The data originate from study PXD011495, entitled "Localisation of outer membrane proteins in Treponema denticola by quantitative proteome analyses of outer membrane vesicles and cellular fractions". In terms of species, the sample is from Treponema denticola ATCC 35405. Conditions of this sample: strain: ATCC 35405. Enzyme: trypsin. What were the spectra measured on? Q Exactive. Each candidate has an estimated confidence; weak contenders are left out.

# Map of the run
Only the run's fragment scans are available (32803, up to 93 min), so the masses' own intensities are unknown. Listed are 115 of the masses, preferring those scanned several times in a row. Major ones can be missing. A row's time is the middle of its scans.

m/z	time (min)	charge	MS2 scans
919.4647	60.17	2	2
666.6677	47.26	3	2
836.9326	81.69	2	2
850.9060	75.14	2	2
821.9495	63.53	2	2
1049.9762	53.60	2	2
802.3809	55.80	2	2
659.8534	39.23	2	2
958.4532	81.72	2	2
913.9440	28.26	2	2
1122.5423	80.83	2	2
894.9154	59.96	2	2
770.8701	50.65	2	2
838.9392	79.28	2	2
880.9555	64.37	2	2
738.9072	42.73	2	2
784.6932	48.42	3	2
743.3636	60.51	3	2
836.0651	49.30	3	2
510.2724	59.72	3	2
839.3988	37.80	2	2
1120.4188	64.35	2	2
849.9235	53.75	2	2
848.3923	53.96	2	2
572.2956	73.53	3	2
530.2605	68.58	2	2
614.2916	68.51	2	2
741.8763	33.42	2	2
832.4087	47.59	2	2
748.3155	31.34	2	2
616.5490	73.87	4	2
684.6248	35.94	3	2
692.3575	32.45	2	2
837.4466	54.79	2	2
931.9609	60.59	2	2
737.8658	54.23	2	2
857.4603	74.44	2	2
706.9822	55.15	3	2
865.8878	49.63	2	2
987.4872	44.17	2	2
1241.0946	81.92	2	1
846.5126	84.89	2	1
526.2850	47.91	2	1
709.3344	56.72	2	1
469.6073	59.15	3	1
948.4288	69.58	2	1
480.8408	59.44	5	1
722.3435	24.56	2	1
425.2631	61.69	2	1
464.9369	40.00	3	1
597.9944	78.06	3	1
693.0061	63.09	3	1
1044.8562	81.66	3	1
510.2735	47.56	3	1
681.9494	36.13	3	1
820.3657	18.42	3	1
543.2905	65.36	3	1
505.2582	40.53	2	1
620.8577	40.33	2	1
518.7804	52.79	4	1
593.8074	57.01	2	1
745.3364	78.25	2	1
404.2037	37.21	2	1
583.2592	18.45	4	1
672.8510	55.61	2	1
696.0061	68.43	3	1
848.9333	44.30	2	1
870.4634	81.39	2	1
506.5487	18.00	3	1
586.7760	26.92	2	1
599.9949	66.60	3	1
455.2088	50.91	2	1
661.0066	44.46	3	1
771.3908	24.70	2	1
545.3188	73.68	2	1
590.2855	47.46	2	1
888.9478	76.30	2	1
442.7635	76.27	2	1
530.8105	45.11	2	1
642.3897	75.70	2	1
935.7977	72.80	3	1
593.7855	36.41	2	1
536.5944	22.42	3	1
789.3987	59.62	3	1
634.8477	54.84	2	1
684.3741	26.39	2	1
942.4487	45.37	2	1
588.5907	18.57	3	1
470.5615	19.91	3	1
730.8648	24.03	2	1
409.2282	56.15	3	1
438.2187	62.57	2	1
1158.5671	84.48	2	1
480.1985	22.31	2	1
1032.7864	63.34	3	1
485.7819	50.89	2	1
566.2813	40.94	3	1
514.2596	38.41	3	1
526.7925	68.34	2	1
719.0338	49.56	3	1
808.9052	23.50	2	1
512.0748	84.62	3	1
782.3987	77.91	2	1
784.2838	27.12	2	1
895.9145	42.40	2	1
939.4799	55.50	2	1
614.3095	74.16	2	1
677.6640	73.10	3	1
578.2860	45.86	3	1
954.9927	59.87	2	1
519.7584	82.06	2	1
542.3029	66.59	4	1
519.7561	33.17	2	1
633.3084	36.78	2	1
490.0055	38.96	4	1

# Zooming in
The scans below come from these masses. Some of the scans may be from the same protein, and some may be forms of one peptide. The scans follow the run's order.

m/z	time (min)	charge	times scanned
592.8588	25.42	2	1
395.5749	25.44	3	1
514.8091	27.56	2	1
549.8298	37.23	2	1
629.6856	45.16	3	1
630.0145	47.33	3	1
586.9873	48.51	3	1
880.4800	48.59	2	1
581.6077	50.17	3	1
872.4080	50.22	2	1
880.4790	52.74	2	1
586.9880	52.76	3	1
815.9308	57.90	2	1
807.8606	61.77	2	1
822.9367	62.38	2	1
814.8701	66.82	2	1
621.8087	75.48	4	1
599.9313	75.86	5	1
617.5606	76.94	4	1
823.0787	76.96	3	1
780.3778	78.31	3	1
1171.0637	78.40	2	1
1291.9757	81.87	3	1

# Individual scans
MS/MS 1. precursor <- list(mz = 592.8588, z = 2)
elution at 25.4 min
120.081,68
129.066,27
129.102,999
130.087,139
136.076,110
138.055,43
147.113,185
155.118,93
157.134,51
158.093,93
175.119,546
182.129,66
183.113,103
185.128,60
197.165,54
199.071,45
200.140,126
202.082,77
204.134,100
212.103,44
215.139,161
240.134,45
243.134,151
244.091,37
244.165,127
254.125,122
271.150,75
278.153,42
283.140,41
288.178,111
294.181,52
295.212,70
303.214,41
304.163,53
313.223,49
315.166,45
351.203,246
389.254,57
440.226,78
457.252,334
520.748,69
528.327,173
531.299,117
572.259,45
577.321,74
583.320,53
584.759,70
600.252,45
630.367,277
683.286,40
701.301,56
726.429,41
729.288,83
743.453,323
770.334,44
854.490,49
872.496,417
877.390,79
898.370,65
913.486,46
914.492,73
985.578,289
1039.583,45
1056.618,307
Best candidate: KAIEIVNNKR
Match confidence: high, 99%
Source protein: (R)-2-hydroxyglutaryl-CoA dehydratase, beta subunit, putative (TDE_0389, Q73QQ4)
Annotation: {"y1": 175.12, "y2": 303.21, "y4": 531.30, "y5": 630.37, "y6": 743.45, "y7": 872.50, "y8": 985.58, "y9": 1056.62, "b2": 200.14, "b3": 313.22, "y1-NH3": 158.09, "y6-NH3": 726.43, "y7-H2O": 854.49, "y9-NH3": 1039.58, "b2-H2O": 182.13, "b2-NH3": 183.11, "b3-H2O": 295.21}

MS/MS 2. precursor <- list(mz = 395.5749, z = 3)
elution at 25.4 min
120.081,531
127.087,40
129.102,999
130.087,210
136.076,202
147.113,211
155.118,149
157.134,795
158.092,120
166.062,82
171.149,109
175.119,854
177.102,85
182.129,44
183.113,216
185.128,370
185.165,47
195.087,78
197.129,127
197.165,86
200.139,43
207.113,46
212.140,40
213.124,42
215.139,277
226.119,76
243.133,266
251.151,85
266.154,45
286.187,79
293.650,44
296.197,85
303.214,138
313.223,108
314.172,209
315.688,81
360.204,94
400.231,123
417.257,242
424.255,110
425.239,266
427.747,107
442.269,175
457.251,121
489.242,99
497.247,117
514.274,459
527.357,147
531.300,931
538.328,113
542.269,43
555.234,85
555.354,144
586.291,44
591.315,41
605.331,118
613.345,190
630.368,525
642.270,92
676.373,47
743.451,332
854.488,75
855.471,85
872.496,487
The same neutral mass as scan 1, at another charge and at about the same time. Recurring here: scan 1's b2, b3, y1, y2, y4, y5, y6 and y7.
Best candidate: KAIEIVNNKR
Match confidence: high, 99%
Source protein: (R)-2-hydroxyglutaryl-CoA dehydratase, beta subunit, putative (TDE_0389, Q73QQ4)
Annotation: {"y1": 175.12, "y2": 303.21, "y3": 417.26, "y4": 531.30, "y4++": 266.15, "y5": 630.37, "y5++": 315.69, "y6": 743.45, "y7": 872.50, "b2": 200.14, "b3": 313.22, "b4": 442.27, "b5": 555.35, "y1-NH3": 158.09, "y2-NH3": 286.19, "y3-NH3": 400.23, "y4-NH3": 514.27, "y5-NH3": 613.35, "y7-H2O": 854.49, "y7-NH3": 855.47, "y7-H2O++": 427.75, "b2-H2O": 182.13, "b2-NH3": 183.11, "b3-NH3": 296.20, "b4-H2O": 424.26, "b4-NH3": 425.24, "b4-NH3++": 213.12, "b5-NH3": 538.33, "a5": 527.36, "int. AI-CO": 157.13, "int. AI": 185.13, "int. IE-CO": 215.14, "int. IE": 243.13, "int. AIE": 314.17}

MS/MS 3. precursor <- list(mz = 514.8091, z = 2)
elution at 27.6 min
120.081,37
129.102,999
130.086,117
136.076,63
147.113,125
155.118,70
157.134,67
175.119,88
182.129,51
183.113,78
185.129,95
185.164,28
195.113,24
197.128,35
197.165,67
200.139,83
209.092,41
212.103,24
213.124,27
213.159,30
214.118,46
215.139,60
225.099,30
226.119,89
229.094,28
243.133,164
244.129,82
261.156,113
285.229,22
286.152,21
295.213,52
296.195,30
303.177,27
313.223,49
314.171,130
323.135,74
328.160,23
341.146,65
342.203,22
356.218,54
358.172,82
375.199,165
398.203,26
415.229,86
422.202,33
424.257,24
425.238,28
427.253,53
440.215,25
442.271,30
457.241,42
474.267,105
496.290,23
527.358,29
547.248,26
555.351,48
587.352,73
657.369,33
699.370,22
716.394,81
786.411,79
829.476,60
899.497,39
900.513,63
Compared with scan 2, this peptide measures about 156.10 Da lighter. Shared peaks include that scan's b2, b3, b4 and b5. Moved by the same mass: that scan's y2 to 147.11 (y1 here), y3 to 261.16 (y2 here), y4 to 375.20 (y3 here), y5 to 474.27 (y4 here), y6 to 587.35 (y5 here).
Best candidate: KAIEIVNNK
Match confidence: high, 99%
Source protein: (R)-2-hydroxyglutaryl-CoA dehydratase, beta subunit, putative (TDE_0389, Q73QQ4)
Annotation: {"y1": 147.11, "y2": 261.16, "y3": 375.20, "y4": 474.27, "y5": 587.35, "y6": 716.39, "y7": 829.48, "y8": 900.51, "b2": 200.14, "b3": 313.22, "b4": 442.27, "b5": 555.35, "y1-H2O": 129.10, "y1-NH3": 130.09, "y2-NH3": 244.13, "y3-NH3": 358.17, "y4-NH3": 457.24, "y6-NH3": 699.37, "b2-H2O": 182.13, "b2-NH3": 183.11, "b3-H2O": 295.21, "b3-NH3": 296.20, "b4-H2O": 424.26, "b4-NH3": 425.24, "b4-NH3++": 213.12, "a3": 285.23, "a5": 527.36, "int. AIE": 314.17, "int. VNN": 328.16, "int. EIV": 342.20, "int. IEI": 356.22, "int. AIEI": 427.25}

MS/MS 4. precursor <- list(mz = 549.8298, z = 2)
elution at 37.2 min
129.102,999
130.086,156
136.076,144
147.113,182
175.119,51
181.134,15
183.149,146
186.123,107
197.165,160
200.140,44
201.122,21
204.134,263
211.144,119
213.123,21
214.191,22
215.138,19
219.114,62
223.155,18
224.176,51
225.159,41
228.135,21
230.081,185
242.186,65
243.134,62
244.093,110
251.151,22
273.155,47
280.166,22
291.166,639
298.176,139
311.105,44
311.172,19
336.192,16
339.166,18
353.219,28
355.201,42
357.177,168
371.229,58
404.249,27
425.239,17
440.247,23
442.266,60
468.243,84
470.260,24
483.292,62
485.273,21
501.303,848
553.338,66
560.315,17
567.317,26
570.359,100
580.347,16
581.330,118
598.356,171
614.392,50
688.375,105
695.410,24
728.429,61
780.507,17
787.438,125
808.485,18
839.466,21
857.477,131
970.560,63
Best candidate: KLENIPISGK
Match confidence: high, 99%
Source protein: (R)-2-hydroxyglutaryl-CoA dehydratase, beta subunit, putative (TDE_0389, Q73QQ4)
Annotation: {"y1": 147.11, "y2": 204.13, "y3": 291.17, "y4": 404.25, "y5": 501.30, "y5++": 251.15, "y6": 614.39, "y7": 728.43, "y8": 857.48, "y9": 970.56, "b2": 242.19, "b3": 371.23, "b4": 485.27, "b5": 598.36, "b6": 695.41, "b7": 808.49, "y1-H2O": 129.10, "y1-NH3": 130.09, "y2-H2O": 186.12, "y3-H2O": 273.16, "y5-H2O": 483.29, "y8-H2O": 839.47, "b2-H2O": 224.18, "b2-NH3": 225.16, "b3-H2O": 353.22, "b4-NH3": 468.24, "b5-H2O": 580.35, "b5-NH3": 581.33, "a2": 214.19, "a5": 570.36, "int. IP-CO": 183.15, "int. NI-CO": 200.14, "int. IS": 201.12, "int. IP": 211.14, "int. LE-CO": 215.14, "int. NI": 228.14, "int. LE": 243.13, "int. EN": 244.09, "int. PIS-H2O": 280.17, "int. PIS": 298.18, "int. LEN-H2O": 339.17, "int. PISG": 355.20, "int. LEN": 357.18, "int. LENI": 470.26}

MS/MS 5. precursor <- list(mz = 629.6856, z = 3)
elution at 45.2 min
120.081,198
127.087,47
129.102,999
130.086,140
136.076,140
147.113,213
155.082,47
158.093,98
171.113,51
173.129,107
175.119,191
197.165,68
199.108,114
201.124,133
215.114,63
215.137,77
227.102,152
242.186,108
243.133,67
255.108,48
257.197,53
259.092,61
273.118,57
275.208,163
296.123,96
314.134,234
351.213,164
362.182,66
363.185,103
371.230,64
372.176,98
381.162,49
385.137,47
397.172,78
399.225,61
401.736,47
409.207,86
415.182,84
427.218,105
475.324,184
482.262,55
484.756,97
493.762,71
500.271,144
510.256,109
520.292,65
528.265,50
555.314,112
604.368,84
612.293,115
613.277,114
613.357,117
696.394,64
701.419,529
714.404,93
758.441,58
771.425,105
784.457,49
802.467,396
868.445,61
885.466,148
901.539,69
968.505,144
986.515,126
Best candidate: KLEELTGNTVTPESLKK
Match confidence: high, 99%
Source protein: (R)-2-hydroxyglutaryl-CoA dehydratase, beta subunit, putative (TDE_0389, Q73QQ4)
Annotation: {"y1": 147.11, "y2": 275.21, "y4": 475.32, "y5": 604.37, "y6": 701.42, "y6++": 351.21, "y7": 802.47, "y7++": 401.74, "y8": 901.54, "b2": 242.19, "b3": 371.23, "b4": 500.27, "b5": 613.36, "b6": 714.40, "b7": 771.43, "b8": 885.47, "b9": 986.52, "b9++": 493.76, "y1-H2O": 129.10, "y1-NH3": 130.09, "y2-H2O": 257.20, "y7-H2O": 784.46, "b4-H2O": 482.26, "b6-H2O": 696.39, "b8-NH3": 868.45, "b9-H2O": 968.51, "b9-H2O++": 484.76, "int. TP-CO": 171.11, "int. TV-CO": 173.13, "int. TP": 199.11, "int. TV": 201.12, "int. LT": 215.14, "int. PE": 227.10, "int. LE": 243.13, "int. TGN-H2O": 255.11, "int. EE": 259.09, "int. TGN": 273.12, "int. PES-H2O": 296.12, "int. PES": 314.13, "int. LEE": 372.18, "int. TVTP": 399.23, "int. TPES": 415.18, "int. VTPE": 427.22, "int. PESLK": 555.31}

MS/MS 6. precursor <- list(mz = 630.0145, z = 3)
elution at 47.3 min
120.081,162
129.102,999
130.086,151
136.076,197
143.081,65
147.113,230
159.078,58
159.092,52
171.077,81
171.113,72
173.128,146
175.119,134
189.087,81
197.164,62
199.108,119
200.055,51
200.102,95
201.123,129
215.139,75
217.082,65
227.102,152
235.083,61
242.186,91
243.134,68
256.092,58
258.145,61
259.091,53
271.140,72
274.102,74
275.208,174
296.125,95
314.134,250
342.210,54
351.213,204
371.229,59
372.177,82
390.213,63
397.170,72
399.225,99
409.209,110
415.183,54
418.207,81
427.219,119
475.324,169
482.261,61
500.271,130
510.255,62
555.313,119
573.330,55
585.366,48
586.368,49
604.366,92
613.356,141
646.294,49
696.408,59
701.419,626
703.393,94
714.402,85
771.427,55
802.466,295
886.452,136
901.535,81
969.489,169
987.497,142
Relative to scan 5, this peptide measures about 0.99 Da heavier. Shared peaks include that scan's y1, y2, y4, y5, y6, y6++, y7 and y8. Shifted by that mass: scan 5's b8 to 886.45, b9 to 987.50.
Best candidate: KLEELTGN[Deamidated]TVTPESLKK
Match confidence: high, 99%
Source protein: (R)-2-hydroxyglutaryl-CoA dehydratase, beta subunit, putative (TDE_0389, Q73QQ4)
Annotation: {"y1": 147.11, "y2": 275.21, "y4": 475.32, "y5": 604.37, "y6": 701.42, "y6++": 351.21, "y7": 802.47, "y8": 901.54, "b2": 242.19, "b3": 371.23, "b4": 500.27, "b5": 613.36, "b6": 714.40, "b7": 771.43, "b8": 886.45, "b9": 987.50, "y1-H2O": 129.10, "y1-NH3": 130.09, "y6-H2O++": 342.21, "b4-H2O": 482.26, "b9-H2O": 969.49, "int. TGN[Deamidated]-H2O": 256.09, "int. TGN[Deamidated]": 274.10, "int. PES-H2O": 296.13, "int. PES": 314.13, "int. LEE": 372.18, "int. TVTP": 399.23, "int. TPES": 415.18, "int. VTPE": 427.22, "int. PESLK": 555.31}

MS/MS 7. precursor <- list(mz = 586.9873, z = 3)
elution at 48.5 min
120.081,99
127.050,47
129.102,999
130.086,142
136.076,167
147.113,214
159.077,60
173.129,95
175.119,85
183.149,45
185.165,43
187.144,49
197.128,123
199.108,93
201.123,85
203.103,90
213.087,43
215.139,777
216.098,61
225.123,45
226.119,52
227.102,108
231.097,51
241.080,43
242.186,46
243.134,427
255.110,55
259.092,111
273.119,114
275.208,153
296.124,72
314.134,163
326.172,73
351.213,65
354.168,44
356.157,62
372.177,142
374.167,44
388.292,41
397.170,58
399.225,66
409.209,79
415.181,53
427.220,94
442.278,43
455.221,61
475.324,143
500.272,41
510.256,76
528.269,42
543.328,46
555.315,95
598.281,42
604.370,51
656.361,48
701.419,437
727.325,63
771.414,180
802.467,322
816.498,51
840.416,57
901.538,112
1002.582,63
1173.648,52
Compared with scan 5, the neutral mass is about 128.09 Da lighter. Shared peaks include that scan's y1, y2, y4, y5, y6, y6++, y7 and y8. Shifted by that mass: scan 5's b3 to 243.13 (b2 here), b4 to 372.18 (b3 here).
Best candidate: LEELTGNTVTPESLKK
Match confidence: high, 99%
Source protein: (R)-2-hydroxyglutaryl-CoA dehydratase, beta subunit, putative (TDE_0389, Q73QQ4)
Annotation: {"y1": 147.11, "y2": 275.21, "y3": 388.29, "y4": 475.32, "y5": 604.37, "y6": 701.42, "y6++": 351.21, "y7": 802.47, "y8": 901.54, "y9": 1002.58, "y11": 1173.65, "b2": 243.13, "b3": 372.18, "y1-H2O": 129.10, "y1-NH3": 130.09, "b2-H2O": 225.12, "b3-H2O": 354.17, "b8-H2O": 840.42, "a2": 215.14, "int. TG": 159.08, "int. TV-CO": 173.13, "int. TP": 199.11, "int. TV": 201.12, "int. NT": 216.10, "int. PE": 227.10, "int. EE-CO": 231.10, "int. EE-H2O": 241.08, "int. LK": 242.19, "int. TGN-H2O": 255.11, "int. EE": 259.09, "int. TGN": 273.12, "int. PES-H2O": 296.12, "int. PES": 314.13, "int. TGNT": 374.17, "int. TVTP": 399.23, "int. TPES": 415.18, "int. VTPE": 427.22, "int. PESLK": 555.32}

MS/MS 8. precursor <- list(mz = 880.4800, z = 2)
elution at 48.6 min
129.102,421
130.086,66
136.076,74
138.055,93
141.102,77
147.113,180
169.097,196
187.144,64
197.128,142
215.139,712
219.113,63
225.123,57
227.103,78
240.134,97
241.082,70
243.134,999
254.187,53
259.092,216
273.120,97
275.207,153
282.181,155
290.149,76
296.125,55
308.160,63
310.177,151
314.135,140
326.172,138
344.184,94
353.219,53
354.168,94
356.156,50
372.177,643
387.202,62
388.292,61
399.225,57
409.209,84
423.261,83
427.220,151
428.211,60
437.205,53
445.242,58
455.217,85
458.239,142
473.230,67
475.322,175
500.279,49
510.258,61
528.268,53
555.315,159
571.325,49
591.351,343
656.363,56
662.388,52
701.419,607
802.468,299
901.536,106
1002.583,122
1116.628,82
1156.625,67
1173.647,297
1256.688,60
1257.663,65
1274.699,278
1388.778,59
Best candidate: LEELTGNTVTPESLKK as its M+1 isotope
Match confidence: high, 99%
Source protein: (R)-2-hydroxyglutaryl-CoA dehydratase, beta subunit, putative (TDE_0389, Q73QQ4)
Annotation: {"y1": 147.11, "y2": 275.21, "y3": 388.29, "y4": 475.32, "y6": 701.42, "y7": 802.47, "y8": 901.54, "y9": 1002.58, "y10": 1116.63, "y11": 1173.65, "y12": 1274.70, "b2": 243.13, "b3": 372.18, "y1-H2O": 129.10, "y1-NH3": 130.09, "y11-NH3": 1156.63, "y12-H2O": 1256.69, "y12-NH3": 1257.66, "b2-H2O": 225.12, "b3-H2O": 354.17, "a2": 215.14, "a3": 344.18, "int. PE": 227.10, "int. EE-H2O": 241.08, "int. EE": 259.09, "int. TGN": 273.12, "int. PES-H2O": 296.13, "int. PES": 314.14, "int. TVTP": 399.23, "int. VTPE": 427.22, "int. PESLK": 555.32}

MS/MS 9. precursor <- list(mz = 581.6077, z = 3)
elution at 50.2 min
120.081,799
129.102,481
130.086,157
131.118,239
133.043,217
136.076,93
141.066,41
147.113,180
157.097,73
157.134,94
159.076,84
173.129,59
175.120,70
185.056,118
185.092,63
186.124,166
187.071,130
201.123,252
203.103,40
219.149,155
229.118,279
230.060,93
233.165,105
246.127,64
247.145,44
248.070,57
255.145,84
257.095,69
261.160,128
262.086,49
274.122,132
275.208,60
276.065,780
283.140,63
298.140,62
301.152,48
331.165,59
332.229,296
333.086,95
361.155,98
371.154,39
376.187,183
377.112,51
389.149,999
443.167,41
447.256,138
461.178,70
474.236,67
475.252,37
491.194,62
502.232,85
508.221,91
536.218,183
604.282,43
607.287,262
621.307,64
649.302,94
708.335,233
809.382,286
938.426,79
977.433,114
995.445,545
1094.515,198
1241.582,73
Best candidate: IC[Carbamidomethyl]DLFVGETTC[Carbamidomethyl]DGKK
Match confidence: high, 99%
Source protein: (R)-2-hydroxyglutaryl-CoA dehydratase, beta subunit, putative (TDE_0389, Q73QQ4)
Annotation: {"y1": 147.11, "y2": 275.21, "y3": 332.23, "y4": 447.26, "y5": 607.29, "y6": 708.34, "y7": 809.38, "y8": 938.43, "y9": 995.45, "y10": 1094.52, "y11": 1241.58, "b2": 274.12, "b3": 389.15, "b4": 502.23, "b5": 649.30, "y1-H2O": 129.10, "y1-NH3": 130.09, "y9-H2O": 977.43, "a2": 246.13, "a3": 361.16, "a4": 474.24, "a5": 621.31, "int. VG": 157.10, "int. GE-CO": 159.08, "int. TT-H2O": 185.09, "int. GK": 186.12, "int. GE": 187.07, "int. DL-CO": 201.12, "int. TT": 203.10, "int. FV-CO": 219.15, "int. DL": 229.12, "int. LF-CO": 233.17, "int. FV": 247.15, "int. C[Carbamidomethyl]D-CO": 248.07, "int. LF": 261.16, "int. TC[Carbamidomethyl]": 262.09, "int. C[Carbamidomethyl]D": 276.07, "int. DGK": 301.15, "int. C[Carbamidomethyl]DG": 333.09, "int. DLF": 376.19, "int. TC[Carbamidomethyl]D": 377.11, "int. C[Carbamidomethyl]DGK": 461.18, "int. DLFV": 475.25, "int. C[Carbamidomethyl]DLF": 536.22, "immonium F": 120.08, "immonium C(cam)": 133.04}

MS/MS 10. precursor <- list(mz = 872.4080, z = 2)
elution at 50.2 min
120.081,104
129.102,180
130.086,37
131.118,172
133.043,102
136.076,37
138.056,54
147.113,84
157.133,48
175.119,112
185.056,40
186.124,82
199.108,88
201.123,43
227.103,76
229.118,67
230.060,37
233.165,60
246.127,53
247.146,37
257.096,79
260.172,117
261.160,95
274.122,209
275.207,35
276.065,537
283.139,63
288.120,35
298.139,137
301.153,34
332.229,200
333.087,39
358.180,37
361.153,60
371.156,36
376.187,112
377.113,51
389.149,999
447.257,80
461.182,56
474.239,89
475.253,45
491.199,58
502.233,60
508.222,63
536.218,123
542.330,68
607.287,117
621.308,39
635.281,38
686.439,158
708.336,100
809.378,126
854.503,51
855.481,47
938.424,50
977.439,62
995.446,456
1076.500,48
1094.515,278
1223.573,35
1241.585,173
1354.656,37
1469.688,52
Best candidate: IC[Carbamidomethyl]DLFVGETTC[Carbamidomethyl]DGKK as its M+1 isotope
Match confidence: high, 99%
Source protein: (R)-2-hydroxyglutaryl-CoA dehydratase, beta subunit, putative (TDE_0389, Q73QQ4)
Annotation: {"y1": 147.11, "y2": 275.21, "y3": 332.23, "y4": 447.26, "y5": 607.29, "y6": 708.34, "y7": 809.38, "y8": 938.42, "y9": 995.45, "y10": 1094.52, "y11": 1241.59, "y12": 1354.66, "y13": 1469.69, "b2": 274.12, "b3": 389.15, "b4": 502.23, "y1-H2O": 129.10, "y1-NH3": 130.09, "y9-H2O": 977.44, "y10-H2O": 1076.50, "y11-H2O": 1223.57, "a2": 246.13, "a3": 361.15, "a4": 474.24, "int. GK": 186.12, "int. DL-CO": 201.12, "int. DL": 229.12, "int. LF-CO": 233.17, "int. FV": 247.15, "int. LF": 261.16, "int. C[Carbamidomethyl]D": 276.07, "int. GET": 288.12, "int. DGK": 301.15, "int. C[Carbamidomethyl]DG": 333.09, "int. DLF": 376.19, "int. TC[Carbamidomethyl]D": 377.11, "int. C[Carbamidomethyl]DGK": 461.18, "int. DLFV": 475.25, "int. C[Carbamidomethyl]DLF": 536.22, "immonium F": 120.08, "immonium C(cam)": 133.04}

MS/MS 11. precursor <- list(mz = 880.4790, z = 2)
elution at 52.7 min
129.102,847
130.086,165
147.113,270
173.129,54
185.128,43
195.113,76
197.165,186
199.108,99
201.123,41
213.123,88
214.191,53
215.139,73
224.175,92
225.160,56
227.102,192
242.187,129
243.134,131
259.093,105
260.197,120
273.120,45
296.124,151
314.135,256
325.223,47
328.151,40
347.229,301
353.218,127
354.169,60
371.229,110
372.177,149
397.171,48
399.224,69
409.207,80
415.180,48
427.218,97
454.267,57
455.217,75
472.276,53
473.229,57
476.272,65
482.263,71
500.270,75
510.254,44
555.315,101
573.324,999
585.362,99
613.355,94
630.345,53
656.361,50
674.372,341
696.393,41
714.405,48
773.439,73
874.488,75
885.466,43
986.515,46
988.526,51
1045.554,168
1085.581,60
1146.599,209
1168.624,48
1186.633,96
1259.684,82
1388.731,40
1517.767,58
Best candidate: KLEELTGNTVTPESLK as its M+1 isotope
Match confidence: high, 99%
Source protein: (R)-2-hydroxyglutaryl-CoA dehydratase, beta subunit, putative (TDE_0389, Q73QQ4)
Annotation: {"y1": 147.11, "y2": 260.20, "y3": 347.23, "y4": 476.27, "y5": 573.32, "y6": 674.37, "y7": 773.44, "y8": 874.49, "y9": 988.53, "y10": 1045.55, "y11": 1146.60, "y12": 1259.68, "y12++": 630.35, "y13": 1388.73, "y14": 1517.77, "b2": 242.19, "b3": 371.23, "b4": 500.27, "b5": 613.36, "b6": 714.41, "b8": 885.47, "b9": 986.52, "b10": 1085.58, "b11": 1186.63, "y1-H2O": 129.10, "y1-NH3": 130.09, "y5-H2O": 555.32, "y6-H2O": 656.36, "b2-H2O": 224.18, "b2-NH3": 225.16, "b3-H2O": 353.22, "b4-H2O": 482.26, "b6-H2O": 696.39, "b11-H2O": 1168.62, "a2": 214.19, "a4": 472.28, "a5": 585.36, "int. TV-CO": 173.13, "int. TP": 199.11, "int. TV": 201.12, "int. LT": 215.14, "int. PE": 227.10, "int. LE": 243.13, "int. EE": 259.09, "int. TGN": 273.12, "int. PES-H2O": 296.12, "int. PES": 314.14, "int. TPE": 328.15, "int. LEE-H2O": 354.17, "int. LEE": 372.18, "int. TVTP": 399.22, "int. TPES": 415.18, "int. VTPE": 427.22}

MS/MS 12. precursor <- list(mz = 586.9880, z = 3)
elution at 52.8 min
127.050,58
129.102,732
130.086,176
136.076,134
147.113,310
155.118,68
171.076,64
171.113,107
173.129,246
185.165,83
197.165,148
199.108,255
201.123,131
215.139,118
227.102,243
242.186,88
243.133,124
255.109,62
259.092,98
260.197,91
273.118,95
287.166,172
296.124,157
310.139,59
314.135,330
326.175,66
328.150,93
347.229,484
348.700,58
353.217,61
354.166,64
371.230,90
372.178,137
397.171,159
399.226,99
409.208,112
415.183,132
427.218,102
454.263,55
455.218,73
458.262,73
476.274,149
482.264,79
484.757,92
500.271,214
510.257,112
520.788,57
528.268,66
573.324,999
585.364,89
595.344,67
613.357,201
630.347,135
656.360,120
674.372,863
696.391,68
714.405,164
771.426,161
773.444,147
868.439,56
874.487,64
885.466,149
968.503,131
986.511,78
Relative to scan 5, the neutral mass is about 128.09 Da lighter. Recurring here: that scan's b3, b4, b5, b6, b7, b8, b9 and y1. Shifted by that mass, divided by the ion's charge: that scan's y4 to 347.23 (y3 here), y5 to 476.27 (y4 here), y6 to 573.32 (y5 here), y6++ to 287.17 (y5++ here), y7 to 674.37 (y6 here).
Best candidate: KLEELTGNTVTPESLK
Match confidence: high, 99%
Source protein: (R)-2-hydroxyglutaryl-CoA dehydratase, beta subunit, putative (TDE_0389, Q73QQ4)
Annotation: {"y1": 147.11, "y2": 260.20, "y3": 347.23, "y4": 476.27, "y5": 573.32, "y5++": 287.17, "y6": 674.37, "y7": 773.44, "y8": 874.49, "y12++": 630.35, "b2": 242.19, "b3": 371.23, "b4": 500.27, "b5": 613.36, "b6": 714.41, "b7": 771.43, "b8": 885.47, "b9": 986.51, "y1-H2O": 129.10, "y1-NH3": 130.09, "y4-H2O": 458.26, "y6-H2O": 656.36, "b3-H2O": 353.22, "b4-H2O": 482.26, "b5-H2O": 595.34, "b6-H2O": 696.39, "b6-H2O++": 348.70, "b8-NH3": 868.44, "b9-H2O": 968.50, "b9-H2O++": 484.76, "a5": 585.36, "int. TP-CO": 171.11, "int. TV-CO": 173.13, "int. TP": 199.11, "int. TV": 201.12, "int. LT": 215.14, "int. PE": 227.10, "int. LE": 243.13, "int. TGN-H2O": 255.11, "int. EE": 259.09, "int. TGN": 273.12, "int. PES-H2O": 296.12, "int. TPE-H2O": 310.14, "int. PES": 314.14, "int. TPE": 328.15, "int. LEE-H2O": 354.17, "int. LEE": 372.18, "int. TVTP": 399.23, "int. TPES": 415.18, "int. VTPE": 427.22}

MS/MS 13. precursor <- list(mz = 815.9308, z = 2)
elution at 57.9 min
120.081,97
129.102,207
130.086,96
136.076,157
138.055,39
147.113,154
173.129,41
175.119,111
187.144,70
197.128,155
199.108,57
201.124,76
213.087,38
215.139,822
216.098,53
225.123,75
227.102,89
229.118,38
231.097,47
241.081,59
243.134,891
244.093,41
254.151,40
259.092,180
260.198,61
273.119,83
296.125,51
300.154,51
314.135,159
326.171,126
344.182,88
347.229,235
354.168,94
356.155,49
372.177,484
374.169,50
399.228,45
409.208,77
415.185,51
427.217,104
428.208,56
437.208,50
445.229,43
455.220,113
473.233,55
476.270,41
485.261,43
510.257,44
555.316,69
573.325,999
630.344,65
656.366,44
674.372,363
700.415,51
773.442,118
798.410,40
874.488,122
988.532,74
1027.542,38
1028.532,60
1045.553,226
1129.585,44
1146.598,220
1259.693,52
Compared with scan 7, this peptide measures about 128.09 Da lighter. Shared peaks include scan 7's b2, b3 and y1. Shifted by that mass: scan 7's y3 to 260.20 (y2 here), y4 to 347.23 (y3 here), y5 to 476.27 (y4 here), y6 to 573.33 (y5 here), y7 to 674.37 (y6 here).
Best candidate: LEELTGNTVTPESLK
Match confidence: high, 99%
Source protein: (R)-2-hydroxyglutaryl-CoA dehydratase, beta subunit, putative (TDE_0389, Q73QQ4)
Annotation: {"y1": 147.11, "y2": 260.20, "y3": 347.23, "y4": 476.27, "y5": 573.33, "y6": 674.37, "y7": 773.44, "y8": 874.49, "y9": 988.53, "y10": 1045.55, "y11": 1146.60, "y12": 1259.69, "y12++": 630.34, "b2": 243.13, "b3": 372.18, "b4": 485.26, "y1-H2O": 129.10, "y1-NH3": 130.09, "y5-H2O": 555.32, "y6-H2O": 656.37, "y10-H2O": 1027.54, "y10-NH3": 1028.53, "b2-H2O": 225.12, "b3-H2O": 354.17, "a2": 215.14, "a3": 344.18, "int. TV-CO": 173.13, "int. TP": 199.11, "int. TV": 201.12, "int. NT": 216.10, "int. PE": 227.10, "int. EE-CO": 231.10, "int. EE-H2O": 241.08, "int. EE": 259.09, "int. TGN": 273.12, "int. PES-H2O": 296.13, "int. PES": 314.14, "int. TGNT": 374.17, "int. TPES": 415.19, "int. VTPE": 427.22}

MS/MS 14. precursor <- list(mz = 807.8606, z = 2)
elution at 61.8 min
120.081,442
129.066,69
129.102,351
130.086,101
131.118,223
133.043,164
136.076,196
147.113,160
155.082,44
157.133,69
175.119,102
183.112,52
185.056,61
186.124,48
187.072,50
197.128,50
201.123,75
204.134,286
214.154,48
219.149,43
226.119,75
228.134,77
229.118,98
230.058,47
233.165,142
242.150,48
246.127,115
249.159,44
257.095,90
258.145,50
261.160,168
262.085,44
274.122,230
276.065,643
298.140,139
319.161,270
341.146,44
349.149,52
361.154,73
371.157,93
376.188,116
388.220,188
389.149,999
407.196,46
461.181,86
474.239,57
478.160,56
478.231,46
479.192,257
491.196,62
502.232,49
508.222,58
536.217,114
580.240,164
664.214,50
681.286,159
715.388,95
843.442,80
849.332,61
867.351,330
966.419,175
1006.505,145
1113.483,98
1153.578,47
Relative to scan 9, the neutral mass is about 128.09 Da lighter. The peaks in common include scan 9's b2, b3, b4 and y1. Shifted by that mass: that scan's y3 to 204.13 (y2 here), y4 to 319.16 (y3 here), y5 to 479.19 (y4 here), y6 to 580.24 (y5 here), y7 to 681.29 (y6 here).
Best candidate: IC[Carbamidomethyl]DLFVGETTC[Carbamidomethyl]DGK
Match confidence: high, 99%
Source protein: (R)-2-hydroxyglutaryl-CoA dehydratase, beta subunit, putative (TDE_0389, Q73QQ4)
Annotation: {"y1": 147.11, "y2": 204.13, "y3": 319.16, "y4": 479.19, "y5": 580.24, "y6": 681.29, "y8": 867.35, "y9": 966.42, "y10": 1113.48, "b2": 274.12, "b3": 389.15, "b4": 502.23, "y1-H2O": 129.10, "y1-NH3": 130.09, "y2-H2O": 186.12, "y4-H2O": 461.18, "a2": 246.13, "a3": 361.15, "a4": 474.24, "int. GE": 187.07, "int. DL-CO": 201.12, "int. DL": 229.12, "int. TC[Carbamidomethyl]": 262.09, "int. C[Carbamidomethyl]D": 276.07, "int. DLF": 376.19, "int. TTC[Carbamidomethyl]D": 478.16, "int. C[Carbamidomethyl]DLF": 536.22, "immonium F": 120.08, "immonium C(cam)": 133.04}
Probably co-isolated: IFNSFYQGNAAINR/2 at m/z 807.90, with y1 175.12, b2 261.16, y7 715.39, y8 843.44, y9 1006.51, y10 1153.58

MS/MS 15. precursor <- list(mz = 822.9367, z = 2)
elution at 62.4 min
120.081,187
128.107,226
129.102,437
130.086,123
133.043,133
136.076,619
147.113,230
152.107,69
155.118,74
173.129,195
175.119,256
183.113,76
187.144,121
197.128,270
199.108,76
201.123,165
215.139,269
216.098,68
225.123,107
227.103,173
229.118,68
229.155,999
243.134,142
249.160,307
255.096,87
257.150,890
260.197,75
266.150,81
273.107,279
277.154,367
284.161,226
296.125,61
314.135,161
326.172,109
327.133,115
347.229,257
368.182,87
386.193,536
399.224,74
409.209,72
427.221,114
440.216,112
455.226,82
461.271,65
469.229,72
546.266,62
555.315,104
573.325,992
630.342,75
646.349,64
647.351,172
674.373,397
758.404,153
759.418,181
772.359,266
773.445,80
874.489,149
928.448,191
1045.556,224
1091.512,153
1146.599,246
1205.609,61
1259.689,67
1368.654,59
Relative to scan 13, this peptide measures about 14.01 Da heavier. Shared peaks include scan 13's y5, y6, y7, y8, y10, y11, y12 and y12++. Shifted by that mass: that scan's b2 to 257.15, b3 to 386.19.
Best candidate: LE[Methyl]ELTGNTVTPESLK
Match confidence: low, 55%
Other possibilities: LEE[Methyl]LTGNTVTPESLK (very low, 30%)
Source protein: (R)-2-hydroxyglutaryl-CoA dehydratase, beta subunit, putative (TDE_0389, Q73QQ4)
Annotation under the best match: {"y1": 147.11, "y2": 260.20, "y3": 347.23, "y5": 573.33, "y6": 674.37, "y7": 773.45, "y8": 874.49, "y10": 1045.56, "y11": 1146.60, "y12": 1259.69, "y12++": 630.34, "b2": 257.15, "b3": 386.19, "y1-H2O": 129.10, "y1-NH3": 130.09, "y5-H2O": 555.32, "b3-H2O": 368.18, "b13-NH3": 1368.65, "a2": 229.16, "int. TV-CO": 173.13, "int. TV-H2O": 183.11, "int. LT-CO": 187.14, "int. LT-H2O": 197.13, "int. TP": 199.11, "int. TV": 201.12, "int. LT": 215.14, "int. NT": 216.10, "int. EL-H2O": 225.12, "int. PE": 227.10, "int. EL": 243.13, "int. E[Methyl]E-H2O": 255.10, "int. E[Methyl]E": 273.11, "int. PES-H2O": 296.13, "int. PES": 314.14, "int. TVTP": 399.22, "int. VTPE": 427.22}

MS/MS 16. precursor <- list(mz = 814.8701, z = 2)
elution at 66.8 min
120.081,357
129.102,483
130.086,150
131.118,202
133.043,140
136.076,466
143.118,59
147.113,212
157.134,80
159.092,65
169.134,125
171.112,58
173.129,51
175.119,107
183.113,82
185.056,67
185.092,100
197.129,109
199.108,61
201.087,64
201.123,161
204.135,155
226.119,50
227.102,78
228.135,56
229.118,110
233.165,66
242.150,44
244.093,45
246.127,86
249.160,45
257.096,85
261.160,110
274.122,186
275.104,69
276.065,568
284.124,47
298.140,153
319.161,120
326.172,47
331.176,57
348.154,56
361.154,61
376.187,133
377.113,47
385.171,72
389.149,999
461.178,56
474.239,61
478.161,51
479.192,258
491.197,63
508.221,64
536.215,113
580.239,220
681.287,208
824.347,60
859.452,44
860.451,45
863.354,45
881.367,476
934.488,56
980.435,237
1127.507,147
Against scan 14, the neutral mass is about 14.02 Da heavier. Recurring here: that scan's b2, b3, y1, y2, y3, y4, y5 and y6. Moved by the same mass: that scan's y8 to 881.37, y9 to 980.44, y10 to 1127.51.
Best candidate: IC[Carbamidomethyl]DLFVGE[Methyl]TTC[Carbamidomethyl]DGK
Match confidence: fairly high, 90%
Source protein: (R)-2-hydroxyglutaryl-CoA dehydratase, beta subunit, putative (TDE_0389, Q73QQ4)
Annotation: {"y1": 147.11, "y2": 204.14, "y3": 319.16, "y4": 479.19, "y5": 580.24, "y6": 681.29, "y7": 824.35, "y8": 881.37, "y9": 980.44, "y10": 1127.51, "b2": 274.12, "b3": 389.15, "y1-H2O": 129.10, "y1-NH3": 130.09, "y4-H2O": 461.18, "y8-H2O": 863.35, "a2": 246.13, "a3": 361.15, "int. GE[Methyl]": 201.09, "int. DL-CO": 201.12, "int. DL": 229.12, "int. LF-CO": 233.17, "int. LF": 261.16, "int. C[Carbamidomethyl]D": 276.07, "int. DLF": 376.19, "int. TC[Carbamidomethyl]D": 377.11, "int. TTC[Carbamidomethyl]D": 478.16, "int. C[Carbamidomethyl]DLF": 536.22, "immonium F": 120.08, "immonium C(cam)": 133.04}

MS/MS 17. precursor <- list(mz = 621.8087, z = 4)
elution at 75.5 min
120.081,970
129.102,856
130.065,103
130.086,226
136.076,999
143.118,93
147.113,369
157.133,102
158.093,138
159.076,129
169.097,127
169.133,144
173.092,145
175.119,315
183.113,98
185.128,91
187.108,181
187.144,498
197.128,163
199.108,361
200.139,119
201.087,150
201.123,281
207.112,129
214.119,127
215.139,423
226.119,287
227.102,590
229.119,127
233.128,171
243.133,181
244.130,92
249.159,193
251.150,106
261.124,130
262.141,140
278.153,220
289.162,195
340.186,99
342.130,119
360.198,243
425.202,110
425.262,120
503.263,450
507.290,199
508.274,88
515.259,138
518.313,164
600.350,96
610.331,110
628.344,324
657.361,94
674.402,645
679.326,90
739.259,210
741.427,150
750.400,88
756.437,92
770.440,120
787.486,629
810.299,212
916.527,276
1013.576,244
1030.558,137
Best candidate: KAWEILAEDAPMHIM[Oxidation]DIPQMK as its M+1 isotope
Match confidence: medium, 70%
Other possibilities: KAWEILAEDAPM[Oxidation]HIMDIPQMK as its M+1 isotope (very low, 20%)
Source protein: (R)-2-hydroxyglutaryl-CoA dehydratase, beta subunit, putative (TDE_0389, Q73QQ4)
Annotation under the best match: {"y1": 147.11, "y2": 278.15, "y4": 503.26, "b2": 200.14, "b4": 515.26, "b5": 628.34, "b6": 741.43, "y1-H2O": 129.10, "y1-NH3": 130.09, "y2-NH3": 261.12, "b2-NH3": 183.11, "b5-H2O": 610.33, "a5": 600.35}

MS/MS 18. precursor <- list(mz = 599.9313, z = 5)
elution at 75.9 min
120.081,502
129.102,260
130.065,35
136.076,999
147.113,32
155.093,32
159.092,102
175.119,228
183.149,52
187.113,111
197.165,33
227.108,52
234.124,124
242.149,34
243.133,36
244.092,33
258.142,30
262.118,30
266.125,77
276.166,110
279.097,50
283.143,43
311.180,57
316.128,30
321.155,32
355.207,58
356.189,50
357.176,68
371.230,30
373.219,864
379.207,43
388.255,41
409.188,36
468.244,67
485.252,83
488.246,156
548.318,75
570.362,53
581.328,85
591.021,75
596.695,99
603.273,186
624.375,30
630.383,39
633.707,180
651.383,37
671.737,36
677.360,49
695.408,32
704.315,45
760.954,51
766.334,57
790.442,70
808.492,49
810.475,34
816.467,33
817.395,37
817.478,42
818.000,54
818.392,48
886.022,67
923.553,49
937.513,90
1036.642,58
Against scan 4, this peptide measures about 1896.98 Da heavier. The peaks in common include scan 4's b3, b6 and b7.
Best candidate: KLENIPISGKDVLLIHQIAFYDDPTR
Match confidence: fairly high, 90%
Source protein: (R)-2-hydroxyglutaryl-CoA dehydratase, beta subunit, putative (TDE_0389, Q73QQ4)
Annotation: {"y1": 175.12, "y2": 276.17, "y3": 373.22, "y3++": 187.11, "y4": 488.25, "y5": 603.27, "y6": 766.33, "b3": 371.23, "b6": 695.41, "b7": 808.49, "b14++": 760.95, "b16++": 886.02, "b16+++": 591.02, "b17+++": 633.71, "y3-H2O": 355.21, "y3-NH3": 356.19, "b4-NH3": 468.24, "b5-NH3": 581.33, "int. QI": 242.15, "int. LE": 243.13, "int. EN": 244.09, "int. HQ": 266.13, "int. YD": 279.10, "int. LEN": 357.18, "int. IHQ": 379.21, "immonium F": 120.08, "immonium Y": 136.08}

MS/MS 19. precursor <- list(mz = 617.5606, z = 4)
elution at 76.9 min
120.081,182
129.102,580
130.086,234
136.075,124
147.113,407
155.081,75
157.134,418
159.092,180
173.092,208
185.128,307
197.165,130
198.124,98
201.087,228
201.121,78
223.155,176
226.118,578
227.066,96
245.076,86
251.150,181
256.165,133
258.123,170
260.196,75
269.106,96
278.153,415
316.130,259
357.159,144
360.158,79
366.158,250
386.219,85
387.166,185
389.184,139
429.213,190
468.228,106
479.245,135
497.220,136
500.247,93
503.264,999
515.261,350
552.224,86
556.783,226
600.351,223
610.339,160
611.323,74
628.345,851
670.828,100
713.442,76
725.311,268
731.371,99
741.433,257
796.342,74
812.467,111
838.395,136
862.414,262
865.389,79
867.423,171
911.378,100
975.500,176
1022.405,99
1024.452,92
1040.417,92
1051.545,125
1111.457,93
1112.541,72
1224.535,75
Best candidate: KAWEILAEDAPMHIMDIPQMK
Match confidence: high, 99%
Source protein: (R)-2-hydroxyglutaryl-CoA dehydratase, beta subunit, putative (TDE_0389, Q73QQ4)
Annotation: {"y1": 147.11, "y2": 278.15, "y4": 503.26, "y6": 731.37, "y7": 862.41, "y8": 975.50, "y9++": 556.78, "y11++": 670.83, "b3": 386.22, "b4": 515.26, "b5": 628.35, "b6": 741.43, "b7": 812.47, "y1-H2O": 129.10, "y1-NH3": 130.09, "y3-NH3": 389.18, "y8-H2O++": 479.25, "b5-H2O": 610.34, "b5-NH3": 611.32, "a5": 600.35, "int. LA-CO": 157.13, "int. AE-CO": 173.09, "int. LA": 185.13, "int. PQ-CO": 198.12, "int. AE": 201.09, "int. HI-CO": 223.16, "int. PQ": 226.12, "int. ED-H2O": 227.07, "int. ED": 245.08, "int. HI": 251.15, "int. AW": 258.12, "int. MH": 269.11, "int. WE": 316.13, "int. PQM": 357.16, "int. IMD": 360.16, "int. PMH": 366.16, "int. AWE": 387.17, "int. WEI": 429.21, "int. HIMD": 497.22, "int. AWEI": 500.25, "int. PMHIMD": 725.31, "immonium W": 159.09}

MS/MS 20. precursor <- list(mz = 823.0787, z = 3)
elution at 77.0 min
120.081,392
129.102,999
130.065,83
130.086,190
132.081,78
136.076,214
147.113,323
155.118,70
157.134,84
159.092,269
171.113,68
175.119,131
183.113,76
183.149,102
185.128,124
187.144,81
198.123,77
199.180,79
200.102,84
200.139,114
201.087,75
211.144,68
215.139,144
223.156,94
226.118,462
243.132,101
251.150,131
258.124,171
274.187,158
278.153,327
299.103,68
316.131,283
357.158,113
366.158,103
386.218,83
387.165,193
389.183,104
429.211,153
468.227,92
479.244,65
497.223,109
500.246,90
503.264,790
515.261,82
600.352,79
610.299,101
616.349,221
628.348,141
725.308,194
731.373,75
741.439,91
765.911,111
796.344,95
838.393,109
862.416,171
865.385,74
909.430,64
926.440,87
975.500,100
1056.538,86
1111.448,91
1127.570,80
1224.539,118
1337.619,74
Same neutral mass as scan 19, at another charge and at about the same time. Shared peaks include that scan's b4, b5, y1, y2, y4, y6, y7 and y8.
Best candidate: KAWEILAEDAPMHIMDIPQMK
Match confidence: high, 99%
Source protein: (R)-2-hydroxyglutaryl-CoA dehydratase, beta subunit, putative (TDE_0389, Q73QQ4)
Annotation: {"y1": 147.11, "y2": 278.15, "y4": 503.26, "y5": 616.35, "y6": 731.37, "y7": 862.42, "y8": 975.50, "b2": 200.14, "b3": 386.22, "b4": 515.26, "b5": 628.35, "b9": 1056.54, "b10": 1127.57, "b16++": 926.44, "y1-H2O": 129.10, "y1-NH3": 130.09, "y3-NH3": 389.18, "y8-H2O++": 479.24, "b2-NH3": 183.11, "a5": 600.35, "int. PQM": 357.16, "int. PMH": 366.16, "int. AWE": 387.17, "int. WEI": 429.21, "int. PMHIMD": 725.31, "immonium W": 159.09}

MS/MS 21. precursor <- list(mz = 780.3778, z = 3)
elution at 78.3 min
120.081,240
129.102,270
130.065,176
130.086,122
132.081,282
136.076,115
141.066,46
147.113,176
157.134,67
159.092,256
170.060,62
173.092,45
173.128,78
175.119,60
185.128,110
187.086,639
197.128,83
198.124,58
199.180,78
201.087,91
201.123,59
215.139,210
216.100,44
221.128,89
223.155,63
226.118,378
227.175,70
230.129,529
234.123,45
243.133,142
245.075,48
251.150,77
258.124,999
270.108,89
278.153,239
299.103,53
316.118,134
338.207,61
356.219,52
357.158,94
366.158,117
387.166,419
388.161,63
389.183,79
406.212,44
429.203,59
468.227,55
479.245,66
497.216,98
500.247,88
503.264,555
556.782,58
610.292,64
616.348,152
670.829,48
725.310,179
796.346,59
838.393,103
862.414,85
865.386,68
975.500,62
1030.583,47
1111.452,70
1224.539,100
Compared with scan 19, this peptide measures about 128.10 Da lighter. Shared peaks include that scan's y1, y2, y4, y7, y8, y9++ and y11++. Shifted by that mass: scan 19's b3 to 258.12 (b2 here), b4 to 387.17 (b3 here), b5 to 500.25 (b4 here).
Best candidate: AWEILAEDAPMHIMDIPQMK
Match confidence: high, 99%
Source protein: (R)-2-hydroxyglutaryl-CoA dehydratase, beta subunit, putative (TDE_0389, Q73QQ4)
Annotation: {"y1": 147.11, "y2": 278.15, "y3": 406.21, "y4": 503.26, "y5": 616.35, "y7": 862.41, "y8": 975.50, "y9++": 556.78, "y11++": 670.83, "b2": 258.12, "b3": 387.17, "b4": 500.25, "y1-H2O": 129.10, "y1-NH3": 130.09, "y3-NH3": 389.18, "y8-H2O++": 479.25, "a2": 230.13, "int. LA-CO": 157.13, "int. AE-CO": 173.09, "int. LA": 185.13, "int. PQ-CO": 198.12, "int. IL-CO": 199.18, "int. AE": 201.09, "int. EI-CO": 215.14, "int. HI-CO": 223.16, "int. PQ": 226.12, "int. IL": 227.18, "int. EI": 243.13, "int. ED": 245.08, "int. HI": 251.15, "int. EIL-H2O": 338.21, "int. EIL": 356.22, "int. PQM": 357.16, "int. PMH": 366.16, "int. HIMD": 497.22, "int. PMHIMD": 725.31, "immonium W": 159.09}

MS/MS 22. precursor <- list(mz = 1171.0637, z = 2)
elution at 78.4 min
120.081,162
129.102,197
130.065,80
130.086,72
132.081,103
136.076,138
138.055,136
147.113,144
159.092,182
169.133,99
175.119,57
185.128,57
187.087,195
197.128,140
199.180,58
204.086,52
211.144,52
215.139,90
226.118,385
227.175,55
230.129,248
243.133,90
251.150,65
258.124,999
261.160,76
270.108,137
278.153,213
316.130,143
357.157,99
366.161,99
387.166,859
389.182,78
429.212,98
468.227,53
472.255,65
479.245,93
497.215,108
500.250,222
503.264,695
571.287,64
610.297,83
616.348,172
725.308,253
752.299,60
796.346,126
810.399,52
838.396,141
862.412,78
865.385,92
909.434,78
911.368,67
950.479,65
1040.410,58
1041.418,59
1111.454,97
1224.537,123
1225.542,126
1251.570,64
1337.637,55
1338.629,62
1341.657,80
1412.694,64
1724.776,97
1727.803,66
Best candidate: AWEILAEDAPMHIMDIPQMK as its M+2 isotope
Match confidence: fairly high, 90%
Source protein: (R)-2-hydroxyglutaryl-CoA dehydratase, beta subunit, putative (TDE_0389, Q73QQ4)
Annotation: {"y1": 147.11, "y2": 278.15, "y4": 503.26, "y5": 616.35, "y7": 862.41, "b2": 258.12, "b3": 387.17, "b4": 500.25, "y1-H2O": 129.10, "y1-NH3": 130.09, "y3-NH3": 389.18, "a2": 230.13, "a4": 472.26, "int. LA": 185.13, "int. IL-CO": 199.18, "int. IP": 211.14, "int. EI-CO": 215.14, "int. PQ": 226.12, "int. IL": 227.18, "int. EI": 243.13, "int. HI": 251.15, "int. WE": 316.13, "int. PQM": 357.16, "int. PMH": 366.16, "int. WEI": 429.21, "int. PMHI": 479.25, "int. HIMD": 497.22, "int. PMHIMD": 725.31, "immonium W": 159.09}

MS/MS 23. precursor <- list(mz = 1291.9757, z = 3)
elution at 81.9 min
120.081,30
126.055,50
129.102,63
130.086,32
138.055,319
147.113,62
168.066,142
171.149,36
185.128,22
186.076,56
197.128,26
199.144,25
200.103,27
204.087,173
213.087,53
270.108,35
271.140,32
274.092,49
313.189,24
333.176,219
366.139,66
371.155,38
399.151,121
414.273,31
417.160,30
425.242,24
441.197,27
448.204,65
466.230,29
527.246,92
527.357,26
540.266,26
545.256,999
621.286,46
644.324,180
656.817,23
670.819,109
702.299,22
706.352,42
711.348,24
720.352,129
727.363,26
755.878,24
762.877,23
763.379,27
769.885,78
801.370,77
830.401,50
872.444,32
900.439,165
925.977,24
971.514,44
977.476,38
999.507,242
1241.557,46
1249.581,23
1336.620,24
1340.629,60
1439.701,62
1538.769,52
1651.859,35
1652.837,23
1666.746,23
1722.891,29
Best candidate: VVGSFC[Carbamidomethyl]IHVPDEVVIAAGAIATGLC[Carbamidomethyl]SGSQFWVPDGEK as its M+1 isotope
Match confidence: high, 99%
Source protein: (R)-2-hydroxyglutaryl-CoA dehydratase, beta subunit, putative (TDE_0389, Q73QQ4)
Annotation: {"y1": 147.11, "y3": 333.18, "y4": 448.20, "y5": 545.26, "y6": 644.32, "y7": 830.40, "y8": 977.48, "y11": 1249.58, "y12": 1336.62, "y15": 1666.75, "b2": 199.14, "b7": 763.38, "b8": 900.44, "b9": 999.51, "b12": 1340.63, "b12++": 670.82, "b13": 1439.70, "b13++": 720.35, "b14": 1538.77, "b14++": 769.89, "b15": 1651.86, "b16": 1722.89, "b18++": 925.98, "y1-H2O": 129.10, "y1-NH3": 130.09, "y5-H2O": 527.25, "b13-H2O++": 711.35, "a2": 171.15, "a8": 872.44, "a9": 971.51, "int. IA": 185.13, "int. VP": 197.13, "int. AAG": 200.10, "int. PD": 213.09, "int. PDG": 270.11, "int. AAGA": 271.14, "int. IAAG": 313.19, "int. PDGE": 399.15, "int. VPDE": 441.20, "int. PDEVV": 540.27, "immonium F": 120.08}

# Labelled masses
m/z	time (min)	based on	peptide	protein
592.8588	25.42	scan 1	KAIEIVNNKR	(R)-2-hydroxyglutaryl-CoA dehydratase, beta subunit, putative (Q73QQ4)
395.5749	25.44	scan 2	KAIEIVNNKR	(R)-2-hydroxyglutaryl-CoA dehydratase, beta subunit, putative (Q73QQ4)
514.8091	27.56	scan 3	KAIEIVNNK	(R)-2-hydroxyglutaryl-CoA dehydratase, beta subunit, putative (Q73QQ4)
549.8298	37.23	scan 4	KLENIPISGK	(R)-2-hydroxyglutaryl-CoA dehydratase, beta subunit, putative (Q73QQ4)
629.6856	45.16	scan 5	KLEELTGNTVTPESLKK	(R)-2-hydroxyglutaryl-CoA dehydratase, beta subunit, putative (Q73QQ4)
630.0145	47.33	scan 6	KLEELTGN[Deamidated]TVTPESLKK	(R)-2-hydroxyglutaryl-CoA dehydratase, beta subunit, putative (Q73QQ4)
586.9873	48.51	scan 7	LEELTGNTVTPESLKK	(R)-2-hydroxyglutaryl-CoA dehydratase, beta subunit, putative (Q73QQ4)
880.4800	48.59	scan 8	LEELTGNTVTPESLKK as its M+1 isotope	(R)-2-hydroxyglutaryl-CoA dehydratase, beta subunit, putative (Q73QQ4)
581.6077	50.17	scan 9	IC[Carbamidomethyl]DLFVGETTC[Carbamidomethyl]DGKK	(R)-2-hydroxyglutaryl-CoA dehydratase, beta subunit, putative (Q73QQ4)
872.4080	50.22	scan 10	IC[Carbamidomethyl]DLFVGETTC[Carbamidomethyl]DGKK as its M+1 isotope	(R)-2-hydroxyglutaryl-CoA dehydratase, beta subunit, putative (Q73QQ4)
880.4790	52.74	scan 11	KLEELTGNTVTPESLK as its M+1 isotope	(R)-2-hydroxyglutaryl-CoA dehydratase, beta subunit, putative (Q73QQ4)
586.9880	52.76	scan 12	KLEELTGNTVTPESLK	(R)-2-hydroxyglutaryl-CoA dehydratase, beta subunit, putative (Q73QQ4)
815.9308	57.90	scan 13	LEELTGNTVTPESLK	(R)-2-hydroxyglutaryl-CoA dehydratase, beta subunit, putative (Q73QQ4)
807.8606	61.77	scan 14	IC[Carbamidomethyl]DLFVGETTC[Carbamidomethyl]DGK	(R)-2-hydroxyglutaryl-CoA dehydratase, beta subunit, putative (Q73QQ4)
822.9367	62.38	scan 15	LE[Methyl]ELTGNTVTPESLK (site uncertain)	(R)-2-hydroxyglutaryl-CoA dehydratase, beta subunit, putative (Q73QQ4)
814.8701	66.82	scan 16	IC[Carbamidomethyl]DLFVGE[Methyl]TTC[Carbamidomethyl]DGK	(R)-2-hydroxyglutaryl-CoA dehydratase, beta subunit, putative (Q73QQ4)
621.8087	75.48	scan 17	KAWEILAEDAPMHIM[Oxidation]DIPQMK as its M+1 isotope (site uncertain)	(R)-2-hydroxyglutaryl-CoA dehydratase, beta subunit, putative (Q73QQ4)
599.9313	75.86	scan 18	KLENIPISGKDVLLIHQIAFYDDPTR	(R)-2-hydroxyglutaryl-CoA dehydratase, beta subunit, putative (Q73QQ4)
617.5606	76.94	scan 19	KAWEILAEDAPMHIMDIPQMK	(R)-2-hydroxyglutaryl-CoA dehydratase, beta subunit, putative (Q73QQ4)
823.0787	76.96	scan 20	KAWEILAEDAPMHIMDIPQMK	(R)-2-hydroxyglutaryl-CoA dehydratase, beta subunit, putative (Q73QQ4)
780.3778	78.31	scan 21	AWEILAEDAPMHIMDIPQMK	(R)-2-hydroxyglutaryl-CoA dehydratase, beta subunit, putative (Q73QQ4)
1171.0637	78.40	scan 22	AWEILAEDAPMHIMDIPQMK as its M+2 isotope	(R)-2-hydroxyglutaryl-CoA dehydratase, beta subunit, putative (Q73QQ4)
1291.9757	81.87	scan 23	VVGSFC[Carbamidomethyl]IHVPDEVVIAAGAIATGLC[Carbamidomethyl]SGSQFWVPDGEK as its M+1 isotope	(R)-2-hydroxyglutaryl-CoA dehydratase, beta subunit, putative (Q73QQ4)

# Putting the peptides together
- Scans 1, 2, 3, 4, 5, 6, 7, 8, 9, 10, 11, 12, 13, 14, 15, 16, 17, 18, 19, 20, 21, 22 and 23: 13 peptides of (R)-2-hydroxyglutaryl-CoA dehydratase, beta subunit, putative (TDE_0389, Q73QQ4). These scans cover residues 59-95, 122-157, 175-200 and 211-236 of its 412 residues.